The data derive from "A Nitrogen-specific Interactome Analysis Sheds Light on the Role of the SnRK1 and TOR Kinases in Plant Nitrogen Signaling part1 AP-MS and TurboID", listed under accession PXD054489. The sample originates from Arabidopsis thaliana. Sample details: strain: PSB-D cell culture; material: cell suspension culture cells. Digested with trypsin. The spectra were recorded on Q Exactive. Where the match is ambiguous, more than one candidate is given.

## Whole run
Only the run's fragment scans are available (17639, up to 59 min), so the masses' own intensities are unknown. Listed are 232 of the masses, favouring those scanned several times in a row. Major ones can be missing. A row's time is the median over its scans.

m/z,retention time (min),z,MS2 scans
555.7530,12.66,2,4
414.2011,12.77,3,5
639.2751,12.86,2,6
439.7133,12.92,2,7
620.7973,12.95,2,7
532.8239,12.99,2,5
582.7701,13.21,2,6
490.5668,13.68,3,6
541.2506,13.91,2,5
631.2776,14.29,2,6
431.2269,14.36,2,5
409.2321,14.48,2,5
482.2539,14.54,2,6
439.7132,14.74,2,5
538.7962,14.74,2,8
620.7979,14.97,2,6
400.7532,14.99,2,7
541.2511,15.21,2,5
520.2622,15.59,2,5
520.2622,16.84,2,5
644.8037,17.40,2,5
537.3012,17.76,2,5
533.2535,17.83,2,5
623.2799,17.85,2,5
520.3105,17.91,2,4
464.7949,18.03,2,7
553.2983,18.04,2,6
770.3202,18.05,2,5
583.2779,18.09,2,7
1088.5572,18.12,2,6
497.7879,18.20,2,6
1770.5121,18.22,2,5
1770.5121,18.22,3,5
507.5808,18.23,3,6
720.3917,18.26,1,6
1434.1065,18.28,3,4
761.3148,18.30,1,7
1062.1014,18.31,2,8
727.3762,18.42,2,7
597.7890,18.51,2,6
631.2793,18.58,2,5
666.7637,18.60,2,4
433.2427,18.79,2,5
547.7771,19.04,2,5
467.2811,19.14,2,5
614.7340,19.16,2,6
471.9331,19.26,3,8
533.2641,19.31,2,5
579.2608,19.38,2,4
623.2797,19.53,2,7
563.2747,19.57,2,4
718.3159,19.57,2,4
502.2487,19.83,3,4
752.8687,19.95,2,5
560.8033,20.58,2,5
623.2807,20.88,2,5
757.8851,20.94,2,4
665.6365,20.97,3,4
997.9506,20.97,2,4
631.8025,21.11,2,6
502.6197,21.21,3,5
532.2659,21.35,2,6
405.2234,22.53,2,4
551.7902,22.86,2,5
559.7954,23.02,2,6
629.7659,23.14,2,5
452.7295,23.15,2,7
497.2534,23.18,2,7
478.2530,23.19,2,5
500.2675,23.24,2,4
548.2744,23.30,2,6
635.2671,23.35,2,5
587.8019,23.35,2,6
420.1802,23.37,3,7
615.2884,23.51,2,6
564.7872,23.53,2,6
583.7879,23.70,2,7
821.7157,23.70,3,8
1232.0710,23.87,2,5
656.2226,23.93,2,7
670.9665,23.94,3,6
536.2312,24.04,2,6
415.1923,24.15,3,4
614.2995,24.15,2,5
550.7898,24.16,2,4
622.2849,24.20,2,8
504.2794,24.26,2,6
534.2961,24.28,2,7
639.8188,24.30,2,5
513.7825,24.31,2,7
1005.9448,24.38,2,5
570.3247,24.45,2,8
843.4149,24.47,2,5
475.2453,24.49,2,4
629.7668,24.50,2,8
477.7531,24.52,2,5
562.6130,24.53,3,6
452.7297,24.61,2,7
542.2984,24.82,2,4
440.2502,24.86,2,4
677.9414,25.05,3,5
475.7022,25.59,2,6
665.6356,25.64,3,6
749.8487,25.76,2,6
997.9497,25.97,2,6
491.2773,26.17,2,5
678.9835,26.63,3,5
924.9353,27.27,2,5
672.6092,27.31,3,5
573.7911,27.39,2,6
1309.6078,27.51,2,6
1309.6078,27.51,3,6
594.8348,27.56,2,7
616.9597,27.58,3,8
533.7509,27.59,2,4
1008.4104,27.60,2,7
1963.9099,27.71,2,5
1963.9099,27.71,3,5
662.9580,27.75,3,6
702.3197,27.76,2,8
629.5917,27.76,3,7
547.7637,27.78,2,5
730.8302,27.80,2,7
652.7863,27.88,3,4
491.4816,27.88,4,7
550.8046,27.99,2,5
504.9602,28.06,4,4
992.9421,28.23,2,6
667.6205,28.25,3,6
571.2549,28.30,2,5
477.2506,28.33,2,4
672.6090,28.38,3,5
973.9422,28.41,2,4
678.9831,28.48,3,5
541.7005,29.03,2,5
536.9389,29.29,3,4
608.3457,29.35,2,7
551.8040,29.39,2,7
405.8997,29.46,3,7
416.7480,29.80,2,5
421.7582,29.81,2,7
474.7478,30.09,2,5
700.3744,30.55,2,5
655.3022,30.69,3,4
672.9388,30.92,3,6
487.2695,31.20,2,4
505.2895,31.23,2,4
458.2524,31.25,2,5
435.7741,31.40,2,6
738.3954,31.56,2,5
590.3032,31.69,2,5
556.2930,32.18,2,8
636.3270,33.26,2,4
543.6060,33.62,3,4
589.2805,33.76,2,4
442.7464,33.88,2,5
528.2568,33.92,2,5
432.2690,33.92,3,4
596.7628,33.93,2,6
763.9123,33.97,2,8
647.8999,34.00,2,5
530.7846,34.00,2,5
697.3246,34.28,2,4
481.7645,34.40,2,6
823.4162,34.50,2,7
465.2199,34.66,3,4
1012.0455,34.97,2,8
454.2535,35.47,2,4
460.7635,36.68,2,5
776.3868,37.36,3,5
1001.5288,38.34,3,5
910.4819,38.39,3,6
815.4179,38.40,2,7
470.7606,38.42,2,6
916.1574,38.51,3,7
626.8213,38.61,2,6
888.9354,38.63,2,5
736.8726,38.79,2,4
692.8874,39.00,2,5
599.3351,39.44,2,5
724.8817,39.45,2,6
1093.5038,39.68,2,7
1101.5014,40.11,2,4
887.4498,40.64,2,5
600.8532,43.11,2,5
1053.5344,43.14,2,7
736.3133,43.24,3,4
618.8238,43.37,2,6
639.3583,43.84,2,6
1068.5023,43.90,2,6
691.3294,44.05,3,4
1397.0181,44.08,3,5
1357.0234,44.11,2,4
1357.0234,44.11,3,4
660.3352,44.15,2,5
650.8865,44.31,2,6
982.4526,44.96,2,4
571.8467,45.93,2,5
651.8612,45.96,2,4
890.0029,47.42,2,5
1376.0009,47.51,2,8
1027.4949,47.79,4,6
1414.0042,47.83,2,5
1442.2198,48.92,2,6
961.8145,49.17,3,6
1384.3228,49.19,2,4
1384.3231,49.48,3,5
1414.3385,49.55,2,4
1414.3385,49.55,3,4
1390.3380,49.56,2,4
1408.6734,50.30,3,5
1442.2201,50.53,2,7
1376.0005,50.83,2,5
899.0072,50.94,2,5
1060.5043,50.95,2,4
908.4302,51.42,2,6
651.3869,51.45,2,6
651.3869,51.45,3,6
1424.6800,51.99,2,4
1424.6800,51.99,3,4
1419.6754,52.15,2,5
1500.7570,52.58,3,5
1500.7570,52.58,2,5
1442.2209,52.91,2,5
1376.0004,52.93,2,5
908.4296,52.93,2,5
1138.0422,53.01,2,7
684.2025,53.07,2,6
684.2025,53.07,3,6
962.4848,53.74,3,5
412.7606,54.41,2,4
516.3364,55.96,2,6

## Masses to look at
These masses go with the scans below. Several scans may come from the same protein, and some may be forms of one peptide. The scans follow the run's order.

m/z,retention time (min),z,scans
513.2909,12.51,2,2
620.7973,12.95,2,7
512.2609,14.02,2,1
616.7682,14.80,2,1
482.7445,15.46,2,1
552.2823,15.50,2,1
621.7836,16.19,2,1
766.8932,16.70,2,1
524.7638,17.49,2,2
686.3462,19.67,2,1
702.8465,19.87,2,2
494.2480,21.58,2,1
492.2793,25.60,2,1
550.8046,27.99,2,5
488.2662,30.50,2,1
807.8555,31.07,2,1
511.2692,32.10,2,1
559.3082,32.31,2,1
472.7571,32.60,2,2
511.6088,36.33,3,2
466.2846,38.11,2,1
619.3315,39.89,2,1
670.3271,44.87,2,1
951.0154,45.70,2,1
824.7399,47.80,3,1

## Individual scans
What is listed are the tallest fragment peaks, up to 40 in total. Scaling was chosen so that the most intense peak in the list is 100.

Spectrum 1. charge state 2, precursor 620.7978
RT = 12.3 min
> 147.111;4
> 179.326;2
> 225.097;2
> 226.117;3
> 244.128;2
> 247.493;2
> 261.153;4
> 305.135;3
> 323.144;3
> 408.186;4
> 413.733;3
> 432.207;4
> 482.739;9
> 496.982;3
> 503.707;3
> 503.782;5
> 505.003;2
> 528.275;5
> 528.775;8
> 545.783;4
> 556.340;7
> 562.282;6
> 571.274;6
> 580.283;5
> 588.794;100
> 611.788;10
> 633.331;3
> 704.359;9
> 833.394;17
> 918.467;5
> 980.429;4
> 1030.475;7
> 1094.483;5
Annotation:
147.111 → y1
261.153 → y2
408.186 → y3
833.394 → b7
980.429 → b8
1094.483 → b9
244.128 → y2-NH3
1030.475 → b9-CH4SO
588.794 → precursor-CH4SO++
611.788 → precursor-H2O++
Peptide call: IRGFNMNM(ox)NK
Estimated probability: 0.30

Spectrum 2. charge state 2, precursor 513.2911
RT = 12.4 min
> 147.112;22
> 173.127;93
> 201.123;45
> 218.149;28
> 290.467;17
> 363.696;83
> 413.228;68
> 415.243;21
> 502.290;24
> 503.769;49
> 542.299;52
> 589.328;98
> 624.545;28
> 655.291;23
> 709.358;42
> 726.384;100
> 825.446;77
Annotation:
147.112 → y1
218.149 → y2
502.290 → y5
589.328 → y6
726.384 → y7
363.696 → y7++
825.446 → y8
413.228 → y8++
201.123 → b2
709.358 → b7
173.127 → a2
Peptide call: TVVHSGQVAK
Estimated probability: 0.99

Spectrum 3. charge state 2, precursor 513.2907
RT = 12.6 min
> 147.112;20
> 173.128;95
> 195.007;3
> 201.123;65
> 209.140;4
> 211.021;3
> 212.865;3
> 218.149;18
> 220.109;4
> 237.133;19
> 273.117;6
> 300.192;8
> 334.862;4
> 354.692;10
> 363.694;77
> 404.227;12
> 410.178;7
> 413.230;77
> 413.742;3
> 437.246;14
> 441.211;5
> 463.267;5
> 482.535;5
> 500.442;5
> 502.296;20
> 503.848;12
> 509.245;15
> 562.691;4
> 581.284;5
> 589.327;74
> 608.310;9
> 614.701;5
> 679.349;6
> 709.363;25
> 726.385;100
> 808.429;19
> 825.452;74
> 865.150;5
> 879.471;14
The same precursor as scan 2 and at about the same time. The peaks in common include scan 2's y1, y2, y5, y6, y7, y7++, y8 and y8++.
Annotation:
147.112 → y1
218.149 → y2
502.296 → y5
589.327 → y6
726.385 → y7
363.694 → y7++
825.452 → y8
413.230 → y8++
201.123 → b2
300.192 → b3
437.246 → b4
709.363 → b7
808.429 → b8
879.471 → b9
354.692 → y7-H2O++
404.227 → y8-H2O++
173.128 → a2
209.140 → int(VH-CO)
237.133 → int(VH)
273.117 → int(SGQ)
410.178 → int(HSGQ)
Peptide call: TVVHSGQVAK
Estimated probability: 0.99

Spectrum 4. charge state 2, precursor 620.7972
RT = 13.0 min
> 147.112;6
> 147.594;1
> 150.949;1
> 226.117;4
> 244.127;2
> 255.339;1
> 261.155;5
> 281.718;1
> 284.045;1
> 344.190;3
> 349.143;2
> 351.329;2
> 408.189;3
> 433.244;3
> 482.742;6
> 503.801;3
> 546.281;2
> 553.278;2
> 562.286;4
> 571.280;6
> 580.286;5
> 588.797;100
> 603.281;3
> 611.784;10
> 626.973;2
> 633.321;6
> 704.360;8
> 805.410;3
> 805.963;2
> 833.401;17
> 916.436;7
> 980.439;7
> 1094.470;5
Annotation: none
Peptide call: not identified

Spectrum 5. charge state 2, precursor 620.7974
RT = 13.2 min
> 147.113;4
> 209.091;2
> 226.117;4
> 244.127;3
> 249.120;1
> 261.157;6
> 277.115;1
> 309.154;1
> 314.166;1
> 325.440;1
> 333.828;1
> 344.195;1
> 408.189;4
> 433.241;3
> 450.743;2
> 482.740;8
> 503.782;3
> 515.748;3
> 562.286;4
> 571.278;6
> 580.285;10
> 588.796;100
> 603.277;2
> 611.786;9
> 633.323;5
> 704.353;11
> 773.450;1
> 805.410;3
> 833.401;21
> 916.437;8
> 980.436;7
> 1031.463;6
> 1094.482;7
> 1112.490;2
Annotation: none
Peptide call: none found

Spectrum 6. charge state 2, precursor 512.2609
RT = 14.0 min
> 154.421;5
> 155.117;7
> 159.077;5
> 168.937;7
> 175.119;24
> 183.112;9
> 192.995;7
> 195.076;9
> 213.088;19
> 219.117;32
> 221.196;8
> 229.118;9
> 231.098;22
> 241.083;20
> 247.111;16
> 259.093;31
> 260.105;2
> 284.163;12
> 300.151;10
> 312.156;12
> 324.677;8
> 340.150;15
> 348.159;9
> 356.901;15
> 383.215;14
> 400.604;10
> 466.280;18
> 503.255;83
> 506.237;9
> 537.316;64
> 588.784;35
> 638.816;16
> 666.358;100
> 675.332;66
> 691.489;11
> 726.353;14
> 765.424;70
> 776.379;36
Annotation:
175.119 → y1
466.280 → y3
537.316 → y4
666.358 → y5
765.424 → y6
383.215 → y6++
259.093 → b2
324.677 → y5-H2O++
241.083 → b2-H2O
340.150 → b3-H2O
231.098 → a2
503.255 → precursor-H2O++
229.118 → int(EV)
Peptide call: EEVEAYKR
Estimated probability: 0.85

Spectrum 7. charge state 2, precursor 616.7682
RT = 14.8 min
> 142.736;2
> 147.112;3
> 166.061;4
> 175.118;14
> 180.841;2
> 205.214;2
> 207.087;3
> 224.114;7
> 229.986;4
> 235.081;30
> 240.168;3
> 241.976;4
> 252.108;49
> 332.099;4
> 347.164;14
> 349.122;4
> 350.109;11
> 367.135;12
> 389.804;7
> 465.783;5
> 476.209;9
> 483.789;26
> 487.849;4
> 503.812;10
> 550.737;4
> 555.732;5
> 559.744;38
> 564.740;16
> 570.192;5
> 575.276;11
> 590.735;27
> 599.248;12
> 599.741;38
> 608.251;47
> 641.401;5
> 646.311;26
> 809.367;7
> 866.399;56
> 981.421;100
Annotation:
175.118 → y1
347.164 → y3
476.209 → y4
575.276 → y5
646.311 → y6
809.367 → y7
866.399 → y8
981.421 → y9
559.744 → y10++
252.108 → b2
367.135 → b3
550.737 → y10-H2O++
235.081 → b2-NH3
349.122 → b3-H2O
350.109 → b3-NH3
570.192 → b5-NH3
224.114 → a2
608.251 → precursor-NH3++
Peptide call: NHDGYAVEGDR
Estimated probability: 0.99

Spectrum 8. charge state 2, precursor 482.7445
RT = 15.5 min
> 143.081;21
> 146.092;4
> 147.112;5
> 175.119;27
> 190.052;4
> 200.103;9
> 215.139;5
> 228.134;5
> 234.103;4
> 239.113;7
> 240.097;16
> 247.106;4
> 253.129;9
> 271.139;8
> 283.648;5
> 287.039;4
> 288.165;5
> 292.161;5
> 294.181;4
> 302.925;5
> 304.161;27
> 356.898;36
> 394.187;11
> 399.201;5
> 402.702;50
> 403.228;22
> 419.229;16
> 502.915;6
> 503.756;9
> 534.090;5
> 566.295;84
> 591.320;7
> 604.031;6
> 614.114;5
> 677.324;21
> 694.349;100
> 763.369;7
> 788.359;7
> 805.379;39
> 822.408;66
Annotation:
175.119 → y1
304.161 → y2
403.228 → y3
566.295 → y4
283.648 → y4++
694.349 → y5
822.408 → y6
143.081 → b2
271.139 → b3
399.201 → b4
677.324 → y5-NH3
805.379 → y6-NH3
402.702 → y6-H2O++
253.129 → b3-H2O
200.103 → int(AQ)
Peptide call: AAQQYVER
Estimated probability: 0.99

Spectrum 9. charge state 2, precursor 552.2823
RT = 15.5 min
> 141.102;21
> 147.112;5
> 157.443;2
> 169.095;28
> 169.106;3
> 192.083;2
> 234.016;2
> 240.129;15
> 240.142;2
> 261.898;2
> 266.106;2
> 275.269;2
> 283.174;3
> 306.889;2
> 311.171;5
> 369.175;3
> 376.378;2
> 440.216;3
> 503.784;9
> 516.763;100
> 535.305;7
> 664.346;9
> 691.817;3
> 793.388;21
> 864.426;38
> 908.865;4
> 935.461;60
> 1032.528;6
Annotation:
147.112 → y1
535.305 → y5
664.346 → y6
793.388 → y7
864.426 → y8
935.461 → y9
1032.528 → y10
516.763 → y10++
169.095 → b2
240.129 → b3
311.171 → b4
440.216 → b5
141.102 → a2
283.174 → a4
369.175 → int(PAAE)
Peptide call: APAAEETTSVK
Estimated probability: 0.99

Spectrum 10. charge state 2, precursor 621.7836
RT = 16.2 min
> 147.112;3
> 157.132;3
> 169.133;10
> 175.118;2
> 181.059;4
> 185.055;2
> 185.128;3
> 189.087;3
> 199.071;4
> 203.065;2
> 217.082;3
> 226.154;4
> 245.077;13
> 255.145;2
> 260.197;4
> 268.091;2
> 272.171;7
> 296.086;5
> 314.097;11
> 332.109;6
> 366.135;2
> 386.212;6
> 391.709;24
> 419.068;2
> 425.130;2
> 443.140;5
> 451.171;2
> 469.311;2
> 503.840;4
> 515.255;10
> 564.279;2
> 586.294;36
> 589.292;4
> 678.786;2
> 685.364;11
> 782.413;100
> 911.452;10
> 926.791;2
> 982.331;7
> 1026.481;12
Annotation:
175.118 → y1
272.171 → y2
386.212 → y3
515.255 → y4
586.294 → y5
685.364 → y6
782.413 → y7
391.709 → y7++
911.452 → y8
1026.481 → y9
217.082 → b2
332.109 → b3
255.145 → y2-NH3
199.071 → b2-H2O
314.097 → b3-H2O
443.140 → b4-H2O
189.087 → a2
185.055 → int(SD-H2O)
203.065 → int(SD)
245.077 → int(DE)
Peptide call: ESDEPVAENPR
Estimated probability: 0.99

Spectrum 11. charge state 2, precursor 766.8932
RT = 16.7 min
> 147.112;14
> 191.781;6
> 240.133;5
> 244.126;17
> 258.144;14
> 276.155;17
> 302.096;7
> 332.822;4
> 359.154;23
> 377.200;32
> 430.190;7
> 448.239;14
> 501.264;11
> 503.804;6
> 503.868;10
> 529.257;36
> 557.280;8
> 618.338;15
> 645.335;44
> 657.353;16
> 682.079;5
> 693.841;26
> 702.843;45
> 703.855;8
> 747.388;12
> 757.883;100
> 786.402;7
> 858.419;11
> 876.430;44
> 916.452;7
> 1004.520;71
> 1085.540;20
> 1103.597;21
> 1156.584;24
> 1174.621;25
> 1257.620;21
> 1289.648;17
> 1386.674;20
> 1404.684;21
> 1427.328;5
Annotation:
147.112 → y1
276.155 → y2
377.200 → y3
448.239 → y4
618.338 → y6
747.388 → y7
876.430 → y8
1004.520 → y9
1103.597 → y10
1174.621 → y11
1289.648 → y12
645.335 → y12++
1404.684 → y13
702.843 → y13++
244.126 → b2
359.154 → b3
430.190 → b4
529.257 → b5
657.353 → b6
786.402 → b7
1085.540 → b10
1156.584 → b11
1257.620 → b12
1386.674 → b13
693.841 → b13++
258.144 → y2-H2O
858.419 → y8-H2O
501.264 → a5
757.883 → precursor-H2O++
302.096 → int(DDA)
Peptide call: KDDAVKEEGLATEK
Estimated probability: 0.99

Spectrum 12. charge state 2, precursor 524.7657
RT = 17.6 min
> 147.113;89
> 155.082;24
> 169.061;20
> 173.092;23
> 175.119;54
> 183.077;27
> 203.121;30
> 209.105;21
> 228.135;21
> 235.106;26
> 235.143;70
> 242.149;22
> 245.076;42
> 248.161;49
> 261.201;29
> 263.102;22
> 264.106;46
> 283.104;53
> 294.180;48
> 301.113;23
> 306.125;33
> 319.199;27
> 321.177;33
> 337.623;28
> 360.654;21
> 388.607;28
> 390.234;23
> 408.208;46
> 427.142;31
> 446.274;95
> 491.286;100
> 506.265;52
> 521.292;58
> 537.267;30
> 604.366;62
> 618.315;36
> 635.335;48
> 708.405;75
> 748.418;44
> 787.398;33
Annotation:
147.113 → y1
321.177 → y3
408.208 → y4
521.292 → y5
635.335 → y6
748.418 → y7
301.113 → b3
169.061 → b2-H2O
283.104 → b3-H2O
Peptide call: EGNLNLSSSK
Estimated probability: 0.99

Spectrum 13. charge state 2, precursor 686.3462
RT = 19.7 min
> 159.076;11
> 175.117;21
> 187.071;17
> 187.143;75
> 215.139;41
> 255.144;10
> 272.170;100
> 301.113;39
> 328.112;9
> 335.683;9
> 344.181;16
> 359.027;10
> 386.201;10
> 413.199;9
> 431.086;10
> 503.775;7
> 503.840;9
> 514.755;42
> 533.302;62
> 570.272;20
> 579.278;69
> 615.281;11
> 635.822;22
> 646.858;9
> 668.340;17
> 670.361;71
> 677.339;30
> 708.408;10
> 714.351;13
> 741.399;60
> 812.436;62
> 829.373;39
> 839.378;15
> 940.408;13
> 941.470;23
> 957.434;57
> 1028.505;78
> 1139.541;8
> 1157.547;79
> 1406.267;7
Annotation:
175.117 → y1
533.302 → y5
670.361 → y6
335.683 → y6++
741.399 → y7
812.436 → y8
941.470 → y9
1028.505 → y10
514.755 → y10++
1157.547 → y11
579.278 → y11++
635.822 → y12++
215.139 → b2
344.181 → b3
839.378 → b8
1139.541 → y11-H2O
570.272 → y11-H2O++
413.199 → b4-H2O
187.143 → a2
677.339 → precursor-H2O++
159.076 → int(GT)
Peptide call: TLESEAAHGTVTR
Estimated probability: 0.99

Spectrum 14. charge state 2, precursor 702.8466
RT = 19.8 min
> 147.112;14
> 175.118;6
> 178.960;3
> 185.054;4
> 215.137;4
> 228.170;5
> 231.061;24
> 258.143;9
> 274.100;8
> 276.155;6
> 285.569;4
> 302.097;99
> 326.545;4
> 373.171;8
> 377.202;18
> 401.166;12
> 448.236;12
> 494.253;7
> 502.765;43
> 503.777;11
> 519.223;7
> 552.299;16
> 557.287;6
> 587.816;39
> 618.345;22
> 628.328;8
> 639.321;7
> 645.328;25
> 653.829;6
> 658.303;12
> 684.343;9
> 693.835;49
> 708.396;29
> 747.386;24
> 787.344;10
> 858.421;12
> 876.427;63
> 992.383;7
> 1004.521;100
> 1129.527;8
Compared with scan 11, this peptide measures about 128.09 Da lighter. The peaks in common include that scan's y2, y3, y4, y6, y7, y8, y9 and y12++. Shifted by that mass: scan 11's b3 to 231.061 (b2 here), b4 to 302.097 (b3 here), b5 to 401.166 (b4 here), b7 to 658.303 (b6 here), b12 to 1129.527 (b11 here).
Annotation:
147.112 → y1
276.155 → y2
377.202 → y3
448.236 → y4
618.345 → y6
747.386 → y7
876.427 → y8
1004.521 → y9
502.765 → y9++
552.299 → y10++
587.816 → y11++
645.328 → y12++
231.061 → b2
302.097 → b3
401.166 → b4
658.303 → b6
787.344 → b7
1129.527 → b11
258.143 → y2-H2O
858.421 → y8-H2O
494.253 → y9-NH3++
274.100 → a3
373.171 → a4
693.835 → precursor-H2O++
228.170 → int(VK)
Peptide call: DDAVKEEGLATEK
Estimated probability: 0.99

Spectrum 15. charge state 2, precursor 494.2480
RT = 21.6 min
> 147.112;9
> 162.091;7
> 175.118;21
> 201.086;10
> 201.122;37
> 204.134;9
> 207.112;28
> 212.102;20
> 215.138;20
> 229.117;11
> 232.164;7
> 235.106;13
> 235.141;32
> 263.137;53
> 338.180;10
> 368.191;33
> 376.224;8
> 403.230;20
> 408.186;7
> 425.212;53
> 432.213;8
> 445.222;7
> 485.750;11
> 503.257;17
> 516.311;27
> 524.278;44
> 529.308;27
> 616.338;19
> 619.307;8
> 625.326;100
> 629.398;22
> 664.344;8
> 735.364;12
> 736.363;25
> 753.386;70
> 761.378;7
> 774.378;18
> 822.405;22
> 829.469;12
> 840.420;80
Annotation:
175.118 → y1
338.180 → y2
425.212 → y3
524.278 → y4
625.326 → y5
753.386 → y6
840.420 → y7
235.106 → b2
408.186 → y3-NH3
736.363 → y6-NH3
368.191 → y6-H2O++
822.405 → y7-H2O
207.112 → a2
201.122 → int(TV)
Peptide call: FSQTVSYR
Estimated probability: 0.99

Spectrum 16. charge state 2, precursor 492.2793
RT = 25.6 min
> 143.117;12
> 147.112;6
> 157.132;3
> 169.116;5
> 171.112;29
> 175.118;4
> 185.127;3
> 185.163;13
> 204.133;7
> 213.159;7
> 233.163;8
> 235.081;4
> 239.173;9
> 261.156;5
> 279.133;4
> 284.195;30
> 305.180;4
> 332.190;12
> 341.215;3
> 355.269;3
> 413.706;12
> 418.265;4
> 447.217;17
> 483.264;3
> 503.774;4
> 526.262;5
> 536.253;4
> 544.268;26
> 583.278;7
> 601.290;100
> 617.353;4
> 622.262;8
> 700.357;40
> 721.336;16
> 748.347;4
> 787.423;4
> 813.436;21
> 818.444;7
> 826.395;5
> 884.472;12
Annotation:
147.112 → y1
261.156 → y2
700.357 → y7
813.436 → y8
171.112 → b2
284.195 → b3
341.215 → b4
143.117 → a2
Peptide call: IGLGDPAVNK
Estimated probability: 0.65

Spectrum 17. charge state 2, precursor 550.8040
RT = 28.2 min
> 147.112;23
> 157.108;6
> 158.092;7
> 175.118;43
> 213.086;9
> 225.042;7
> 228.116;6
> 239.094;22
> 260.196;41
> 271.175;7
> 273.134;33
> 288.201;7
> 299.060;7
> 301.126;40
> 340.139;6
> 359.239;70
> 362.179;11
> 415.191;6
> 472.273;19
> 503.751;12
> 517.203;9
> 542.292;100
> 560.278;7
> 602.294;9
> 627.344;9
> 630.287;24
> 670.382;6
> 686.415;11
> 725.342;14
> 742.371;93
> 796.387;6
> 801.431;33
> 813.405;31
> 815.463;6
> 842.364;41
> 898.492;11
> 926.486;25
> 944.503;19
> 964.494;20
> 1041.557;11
Annotation:
175.118 → y1
288.201 → y2
359.239 → y3
686.415 → y6
815.463 → y7
944.503 → y8
415.191 → b3
627.344 → b5
742.371 → b6
813.405 → b7
926.486 → b8
157.108 → y1-H2O
158.092 → y1-NH3
271.175 → y2-NH3
725.342 → b6-NH3
796.387 → b7-NH3
898.492 → a8
542.292 → precursor-NH3++
Peptide call: REELVDAIR
Estimated probability: 0.99

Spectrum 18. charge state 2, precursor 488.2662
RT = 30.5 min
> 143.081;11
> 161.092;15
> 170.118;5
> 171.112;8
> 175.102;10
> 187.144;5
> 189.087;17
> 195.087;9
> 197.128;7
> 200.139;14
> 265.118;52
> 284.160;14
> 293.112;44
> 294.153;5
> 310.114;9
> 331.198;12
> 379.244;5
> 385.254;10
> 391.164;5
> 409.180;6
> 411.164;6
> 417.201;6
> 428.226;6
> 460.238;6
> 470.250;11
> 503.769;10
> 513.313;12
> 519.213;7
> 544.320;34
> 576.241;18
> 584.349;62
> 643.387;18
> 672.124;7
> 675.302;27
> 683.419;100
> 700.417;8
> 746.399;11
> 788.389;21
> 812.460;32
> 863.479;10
Annotation:
385.254 → y3
513.313 → y4
584.349 → y5
683.419 → y6
812.460 → y7
293.112 → b2
265.118 → a2
171.112 → int(VA)
Peptide call: YEVAQLPR
Estimated probability: 0.99

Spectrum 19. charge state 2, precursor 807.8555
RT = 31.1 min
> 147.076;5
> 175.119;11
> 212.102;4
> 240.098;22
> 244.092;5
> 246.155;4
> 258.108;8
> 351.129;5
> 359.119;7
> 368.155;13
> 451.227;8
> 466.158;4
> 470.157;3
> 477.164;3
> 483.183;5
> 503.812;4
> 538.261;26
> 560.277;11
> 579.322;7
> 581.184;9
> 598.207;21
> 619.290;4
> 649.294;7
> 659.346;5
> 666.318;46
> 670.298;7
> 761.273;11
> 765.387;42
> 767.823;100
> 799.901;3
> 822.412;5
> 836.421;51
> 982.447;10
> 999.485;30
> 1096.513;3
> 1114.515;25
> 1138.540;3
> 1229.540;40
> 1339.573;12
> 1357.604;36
Annotation:
175.119 → y1
451.227 → y3
538.261 → y4
666.318 → y5
765.387 → y6
836.421 → y7
999.485 → y8
1114.515 → y9
1229.540 → y10
1357.604 → y11
258.108 → b2
649.294 → y5-NH3
670.298 → y11-H2O++
240.098 → b2-H2O
368.155 → b3-H2O
483.183 → b4-H2O
598.207 → b5-H2O
761.273 → b6-H2O
244.092 → int(QD)
359.119 → int(QDD)
Peptide call: EQQDDYAVQSFER
Estimated probability: 0.99

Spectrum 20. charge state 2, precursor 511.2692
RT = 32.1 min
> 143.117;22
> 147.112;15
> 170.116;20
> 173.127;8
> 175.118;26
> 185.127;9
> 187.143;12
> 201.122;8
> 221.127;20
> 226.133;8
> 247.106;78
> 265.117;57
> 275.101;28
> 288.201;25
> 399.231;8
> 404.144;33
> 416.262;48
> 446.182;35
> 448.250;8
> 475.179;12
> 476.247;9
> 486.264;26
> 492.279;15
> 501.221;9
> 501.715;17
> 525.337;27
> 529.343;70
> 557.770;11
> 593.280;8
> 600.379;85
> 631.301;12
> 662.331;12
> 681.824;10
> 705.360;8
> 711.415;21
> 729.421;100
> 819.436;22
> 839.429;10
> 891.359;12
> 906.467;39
Annotation:
175.118 → y1
288.201 → y2
416.262 → y3
529.343 → y4
600.379 → y5
729.421 → y6
399.231 → y3-NH3
711.415 → y6-H2O
275.101 → b2-H2O
404.144 → b3-H2O
475.179 → b4-H2O
265.117 → a2
185.127 → int(AL)
Peptide call: EYEALQLR
Estimated probability: 0.99

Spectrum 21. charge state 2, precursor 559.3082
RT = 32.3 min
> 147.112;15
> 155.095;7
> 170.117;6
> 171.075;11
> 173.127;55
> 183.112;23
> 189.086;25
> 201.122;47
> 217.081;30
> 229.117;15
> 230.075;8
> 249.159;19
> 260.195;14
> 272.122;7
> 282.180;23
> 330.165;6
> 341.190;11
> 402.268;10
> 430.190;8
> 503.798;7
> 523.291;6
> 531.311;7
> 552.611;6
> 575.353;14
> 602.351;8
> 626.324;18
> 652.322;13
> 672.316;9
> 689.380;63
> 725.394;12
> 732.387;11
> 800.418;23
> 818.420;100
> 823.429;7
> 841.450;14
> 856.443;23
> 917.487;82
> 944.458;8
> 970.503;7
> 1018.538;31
Annotation:
147.112 → y1
260.195 → y2
402.268 → y4
531.311 → y5
602.351 → y6
689.380 → y7
818.420 → y8
917.487 → y9
1018.538 → y10
201.122 → b2
800.418 → y8-H2O
183.112 → b2-H2O
282.180 → b3-H2O
173.127 → a2
229.117 → int(VE)
272.122 → int(AEA)
Peptide call: VTVESAEAALK
Estimated probability: 0.99
Apparently also in the isolation window: SEIGSGPTSMVGDIHGK, 3+, precursor 557.94. Ions: b2 217.081, b3 330.165, y3 341.190, y6 626.324, y7 725.394

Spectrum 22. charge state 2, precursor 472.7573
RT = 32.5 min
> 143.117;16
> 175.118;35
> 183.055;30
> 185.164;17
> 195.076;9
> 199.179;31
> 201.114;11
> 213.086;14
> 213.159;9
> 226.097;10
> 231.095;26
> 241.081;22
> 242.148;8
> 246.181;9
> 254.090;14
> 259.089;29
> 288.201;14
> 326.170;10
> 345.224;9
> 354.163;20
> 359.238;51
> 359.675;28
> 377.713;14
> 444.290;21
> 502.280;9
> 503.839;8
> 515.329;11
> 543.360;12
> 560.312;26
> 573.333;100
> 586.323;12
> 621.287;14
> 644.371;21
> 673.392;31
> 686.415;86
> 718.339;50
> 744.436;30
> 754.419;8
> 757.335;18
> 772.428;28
Relative to scan 17, this peptide measures about 156.09 Da lighter. Shared peaks include that scan's y1, y2, y3 and y6.
Annotation:
175.118 → y1
288.201 → y2
359.238 → y3
573.333 → y5
686.415 → y6
259.089 → b2
241.081 → b2-H2O
354.163 → b3-H2O
231.095 → a2
185.164 → int(LV-CO)
213.159 → int(LV)
Peptide call: EELVDAIR
Estimated probability: 0.98

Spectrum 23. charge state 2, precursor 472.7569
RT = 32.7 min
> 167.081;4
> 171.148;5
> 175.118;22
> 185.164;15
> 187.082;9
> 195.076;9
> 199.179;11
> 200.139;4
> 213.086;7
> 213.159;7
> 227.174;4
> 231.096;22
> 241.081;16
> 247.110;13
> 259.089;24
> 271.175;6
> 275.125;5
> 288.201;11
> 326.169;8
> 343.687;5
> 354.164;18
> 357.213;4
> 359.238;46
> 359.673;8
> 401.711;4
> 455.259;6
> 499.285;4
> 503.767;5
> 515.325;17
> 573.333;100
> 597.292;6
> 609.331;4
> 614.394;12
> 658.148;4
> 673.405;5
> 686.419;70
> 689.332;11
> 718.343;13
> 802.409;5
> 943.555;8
Same precursor as scan 22 and at about the same time. Recurring here: that scan's b2, y1, y2, y3, y5 and y6.
Annotation:
175.118 → y1
288.201 → y2
359.238 → y3
573.333 → y5
686.419 → y6
259.089 → b2
271.175 → y2-NH3
241.081 → b2-H2O
354.164 → b3-H2O
231.096 → a2
185.164 → int(LV-CO)
213.159 → int(LV)
Peptide call: EELVDAIR
Estimated probability: 0.99

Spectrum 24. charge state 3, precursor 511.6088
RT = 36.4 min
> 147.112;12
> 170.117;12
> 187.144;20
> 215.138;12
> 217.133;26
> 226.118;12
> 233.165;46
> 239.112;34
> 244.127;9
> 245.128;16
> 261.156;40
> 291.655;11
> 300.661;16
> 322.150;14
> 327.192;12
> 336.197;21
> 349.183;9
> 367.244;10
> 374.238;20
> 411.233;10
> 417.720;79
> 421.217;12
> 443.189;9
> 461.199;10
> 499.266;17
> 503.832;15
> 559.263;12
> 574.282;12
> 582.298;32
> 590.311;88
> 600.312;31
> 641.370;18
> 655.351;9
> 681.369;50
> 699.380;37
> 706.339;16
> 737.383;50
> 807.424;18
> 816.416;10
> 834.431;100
Annotation:
147.112 → y1
374.238 → y3
590.311 → y5
737.383 → y6
834.431 → y7
417.720 → y7++
261.156 → b2
499.266 → b4
600.312 → b5
300.661 → b5++
699.380 → b6
244.127 → y2-NH3
816.416 → y7-H2O
582.298 → b5-H2O
291.655 → b5-H2O++
681.369 → b6-H2O
233.165 → a2
187.144 → int(IT-CO)
215.138 → int(IT)
217.133 → int(PF-CO)
239.112 → int(TH)
245.128 → int(PF)
461.199 → int(PFSE)
574.282 → int(PFSEI)
Peptide call: FITHTVPFSEINK
Estimated probability: 0.99

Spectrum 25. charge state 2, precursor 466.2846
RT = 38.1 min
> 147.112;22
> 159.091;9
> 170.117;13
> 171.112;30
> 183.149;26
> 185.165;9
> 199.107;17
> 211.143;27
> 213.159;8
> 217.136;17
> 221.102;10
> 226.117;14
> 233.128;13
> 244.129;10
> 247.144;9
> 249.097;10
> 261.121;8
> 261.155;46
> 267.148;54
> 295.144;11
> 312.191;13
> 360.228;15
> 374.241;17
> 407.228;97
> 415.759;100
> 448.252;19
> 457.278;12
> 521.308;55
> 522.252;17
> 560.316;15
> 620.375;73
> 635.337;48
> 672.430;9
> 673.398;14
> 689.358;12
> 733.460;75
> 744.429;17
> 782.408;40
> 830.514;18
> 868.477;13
Annotation:
147.112 → y1
261.155 → y2
374.241 → y3
521.308 → y4
620.375 → y5
733.460 → y6
830.514 → y7
415.759 → y7++
199.107 → b2
312.191 → b3
244.129 → y2-NH3
171.112 → a2
457.278 → precursor-H2O++
183.149 → int(PL-CO)
185.165 → int(LV-CO)
211.143 → int(PL)
213.159 → int(LV)
247.144 → int(VF)
360.228 → int(LVF)
Peptide call: TPLVFLNK
Estimated probability: 0.99

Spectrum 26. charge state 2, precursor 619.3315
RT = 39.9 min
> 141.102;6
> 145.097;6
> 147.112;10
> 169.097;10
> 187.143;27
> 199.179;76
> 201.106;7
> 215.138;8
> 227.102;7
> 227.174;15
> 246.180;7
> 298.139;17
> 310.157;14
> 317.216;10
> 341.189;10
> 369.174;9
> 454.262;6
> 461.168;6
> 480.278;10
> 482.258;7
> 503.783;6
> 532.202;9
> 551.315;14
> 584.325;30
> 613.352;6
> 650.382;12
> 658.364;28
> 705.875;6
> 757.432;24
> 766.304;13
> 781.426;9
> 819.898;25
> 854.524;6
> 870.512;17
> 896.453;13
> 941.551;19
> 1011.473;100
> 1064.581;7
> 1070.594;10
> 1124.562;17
Annotation:
147.112 → y1
246.180 → y2
317.216 → y3
480.278 → y4
551.315 → y5
650.382 → y6
781.426 → y7
896.453 → y8
1011.473 → y9
1124.562 → y10
227.174 → b2
199.179 → a2
461.168 → int(DDMV)
Peptide call: LIDDMVAYAVK
Estimated probability: 0.90
Apparently also in the isolation window: APEALVGLFHGK, 2+, precursor 619.85. Ions: b2 169.097, b3 298.139, y3 341.189, b4 369.174, b5 482.258, y6 658.364, y7 757.432, y8 870.512, y9 941.551, y10 1070.594

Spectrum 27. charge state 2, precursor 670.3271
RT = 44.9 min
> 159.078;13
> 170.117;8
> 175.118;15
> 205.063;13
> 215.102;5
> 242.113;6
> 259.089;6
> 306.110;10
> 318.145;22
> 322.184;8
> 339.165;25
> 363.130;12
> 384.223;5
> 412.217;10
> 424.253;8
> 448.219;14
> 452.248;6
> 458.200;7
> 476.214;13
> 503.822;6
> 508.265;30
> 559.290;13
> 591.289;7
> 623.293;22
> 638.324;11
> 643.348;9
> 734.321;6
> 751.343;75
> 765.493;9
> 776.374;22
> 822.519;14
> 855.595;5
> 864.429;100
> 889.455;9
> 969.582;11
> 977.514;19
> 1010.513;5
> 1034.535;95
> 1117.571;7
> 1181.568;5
Annotation:
175.118 → y1
322.184 → y2
508.265 → y3
623.293 → y4
751.343 → y5
864.429 → y6
977.514 → y7
1034.535 → y8
1181.568 → y9
591.289 → y9++
159.078 → b2
306.110 → b3
363.130 → b4
476.214 → b5
734.321 → y5-NH3
1117.571 → y9-CH4SO
559.290 → y9-CH4SO++
242.113 → b3-CH4SO
412.217 → b5-CH4SO
458.200 → b5-H2O
448.219 → a5
638.324 → precursor-CH4SO++
205.063 → int(M(ox)G)
318.145 → int(M(ox)GL)
Peptide call: SAM(ox)GLIQDWFR
Estimated probability: 0.99

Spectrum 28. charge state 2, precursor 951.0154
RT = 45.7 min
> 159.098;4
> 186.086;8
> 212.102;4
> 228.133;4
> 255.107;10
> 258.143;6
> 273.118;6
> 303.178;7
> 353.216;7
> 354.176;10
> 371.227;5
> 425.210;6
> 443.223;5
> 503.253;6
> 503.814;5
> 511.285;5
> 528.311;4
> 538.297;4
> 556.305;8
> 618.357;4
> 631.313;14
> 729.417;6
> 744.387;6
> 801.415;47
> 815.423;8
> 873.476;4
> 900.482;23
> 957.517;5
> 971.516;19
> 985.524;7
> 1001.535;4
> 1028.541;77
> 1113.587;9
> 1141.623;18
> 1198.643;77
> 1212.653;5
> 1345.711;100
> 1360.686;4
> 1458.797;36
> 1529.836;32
Annotation:
303.178 → y3
503.253 → y5
631.313 → y7
744.387 → y8
801.415 → y9
900.482 → y10
971.516 → y11
1028.541 → y12
1141.623 → y13
1198.643 → y14
1345.711 → y15
1458.797 → y16
1529.836 → y17
186.086 → b2
273.118 → b3
443.223 → b5
556.305 → b6
873.476 → b9
1001.535 → b11
255.107 → b3-H2O
354.176 → b4-H2O
425.210 → b5-H2O
538.297 → b6-H2O
528.311 → a6
228.133 → int(GLG)
258.143 → int(SVA)
371.227 → int(SVAI)
Peptide call: GQSVAIFGLGAVGLGAAEGAR
Estimated probability: 0.99

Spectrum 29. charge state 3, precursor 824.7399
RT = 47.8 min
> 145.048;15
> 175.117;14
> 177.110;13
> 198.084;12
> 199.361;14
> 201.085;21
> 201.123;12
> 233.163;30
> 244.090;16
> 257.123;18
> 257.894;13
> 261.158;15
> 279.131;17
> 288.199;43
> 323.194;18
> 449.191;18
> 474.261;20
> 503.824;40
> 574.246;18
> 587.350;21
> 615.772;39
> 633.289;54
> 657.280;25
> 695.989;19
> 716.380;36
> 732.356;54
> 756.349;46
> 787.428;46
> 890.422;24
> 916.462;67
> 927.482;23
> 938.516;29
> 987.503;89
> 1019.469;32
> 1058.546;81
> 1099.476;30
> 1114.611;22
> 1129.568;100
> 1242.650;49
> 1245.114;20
Annotation:
175.117 → y1
288.199 → y2
474.261 → y4
587.350 → y5
716.380 → y6
787.428 → y7
916.462 → y8
987.503 → y9
1058.546 → y10
1129.568 → y11
1242.650 → y12
257.123 → b3
657.280 → b7
756.349 → b8
1099.476 → b11
201.085 → int(EA)
244.090 → int(NE)
Peptide call: AANEAEAVSQQMLAAAEAEIADLR
Estimated probability: 0.99

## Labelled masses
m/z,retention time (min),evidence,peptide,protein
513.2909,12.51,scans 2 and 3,TVVHSGQVAK,ADH1
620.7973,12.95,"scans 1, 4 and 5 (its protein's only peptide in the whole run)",IRGFNMNM(ox)NK (only a guess),"MADS-box domain-containing protein (A0A654EMM5), if the peptide is right (rests on one peptide)"
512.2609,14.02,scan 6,EEVEAYKR,PURA
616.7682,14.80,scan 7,NHDGYAVEGDR,PAP10
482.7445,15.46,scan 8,AAQQYVER,PURA
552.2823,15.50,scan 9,APAAEETTSVK,P23-1
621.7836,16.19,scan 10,ESDEPVAENPR,Low temperature viability protein (A0A5S9XJE9)
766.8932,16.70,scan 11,KDDAVKEEGLATEK,P23-1
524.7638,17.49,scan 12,EGNLNLSSSK,hypothetical protein (A0A178UNT9)
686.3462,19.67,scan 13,TLESEAAHGTVTR,At5g14590
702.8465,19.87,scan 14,DDAVKEEGLATEK,P23-1
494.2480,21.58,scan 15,FSQTVSYR,hypothetical protein (A0A178UNT9)
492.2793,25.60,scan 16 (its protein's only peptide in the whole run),IGLGDPAVNK (uncertain),"Bifunctional inhibitor/plant lipid transfer protein/seed storage helical domain-containing protein (A0A654ESF6), if the peptide is right (rests on one peptide)"
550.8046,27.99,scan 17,REELVDAIR,ACC2
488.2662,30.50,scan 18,YEVAQLPR,Low temperature viability protein (A0A5S9XJE9)
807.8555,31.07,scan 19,EQQDDYAVQSFER,ACCT2
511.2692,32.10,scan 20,EYEALQLR,HUB1
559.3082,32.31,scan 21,VTVESAEAALK,At5g14590
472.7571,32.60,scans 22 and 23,EELVDAIR,ACC2
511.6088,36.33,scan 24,FITHTVPFSEINK,ADH1
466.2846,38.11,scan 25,TPLVFLNK,CYSC1
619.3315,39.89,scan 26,LIDDMVAYAVK,At5g14590
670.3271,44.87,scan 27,SAM(ox)GLIQDWFR,ACC2
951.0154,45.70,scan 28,GQSVAIFGLGAVGLGAAEGAR,ADH1
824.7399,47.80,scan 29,AANEAEAVSQQMLAAAEAEIADLR,HUB1

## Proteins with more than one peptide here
- Scans 2, 3, 24 and 28: 3 peptides of Alcohol dehydrogenase class-P (ADH1, P06525). These scans cover residues 153-162, 195-215 and 348-360 of its 379 residues.
- Scans 6 and 8: 2 peptides of Adenylosuccinate synthetase, chloroplastic (PURA, Q96529). These scans cover residues 250-257 and 459-466 of its 490 residues.
- Scans 9, 11 and 14: 3 peptides of Co-chaperone protein p23-1 (P23-1, Q8L7U4). These scans cover residues 214-238 of its 241 residues.
- Scans 10 and 18: 2 peptides of Low temperature viability protein (C24_LOCUS15236, A0A5S9XJE9). These scans cover residues 127-134 and 235-245 of its 505 residues.
- Scans 12 and 15: 2 peptides of hypothetical protein (At5g58950, A0A178UNT9). These scans cover residues 14-21 and 473-482 of its 525 residues.
- Scans 13, 21 and 26: 3 peptides of Isocitrate dehydrogenase [NADP], chloroplastic/mitochondrial (At5g14590, Q8LPJ5). These scans cover residues 128-138, 321-331 and 373-385 of its 485 residues.
- Scans 17, 22, 23 and 27: 3 peptides of Acetyl-CoA carboxylase 2 (ACC2, F4I1L3). These scans cover residues 2261-2271 and 2343-2351 of its 2355 residues.
- Scans 20 and 29: 2 peptides of E3 ubiquitin-protein ligase BRE1-like 1 (HUB1, Q8RXD6). These scans cover residues 501-508 and 582-605 of its 878 residues.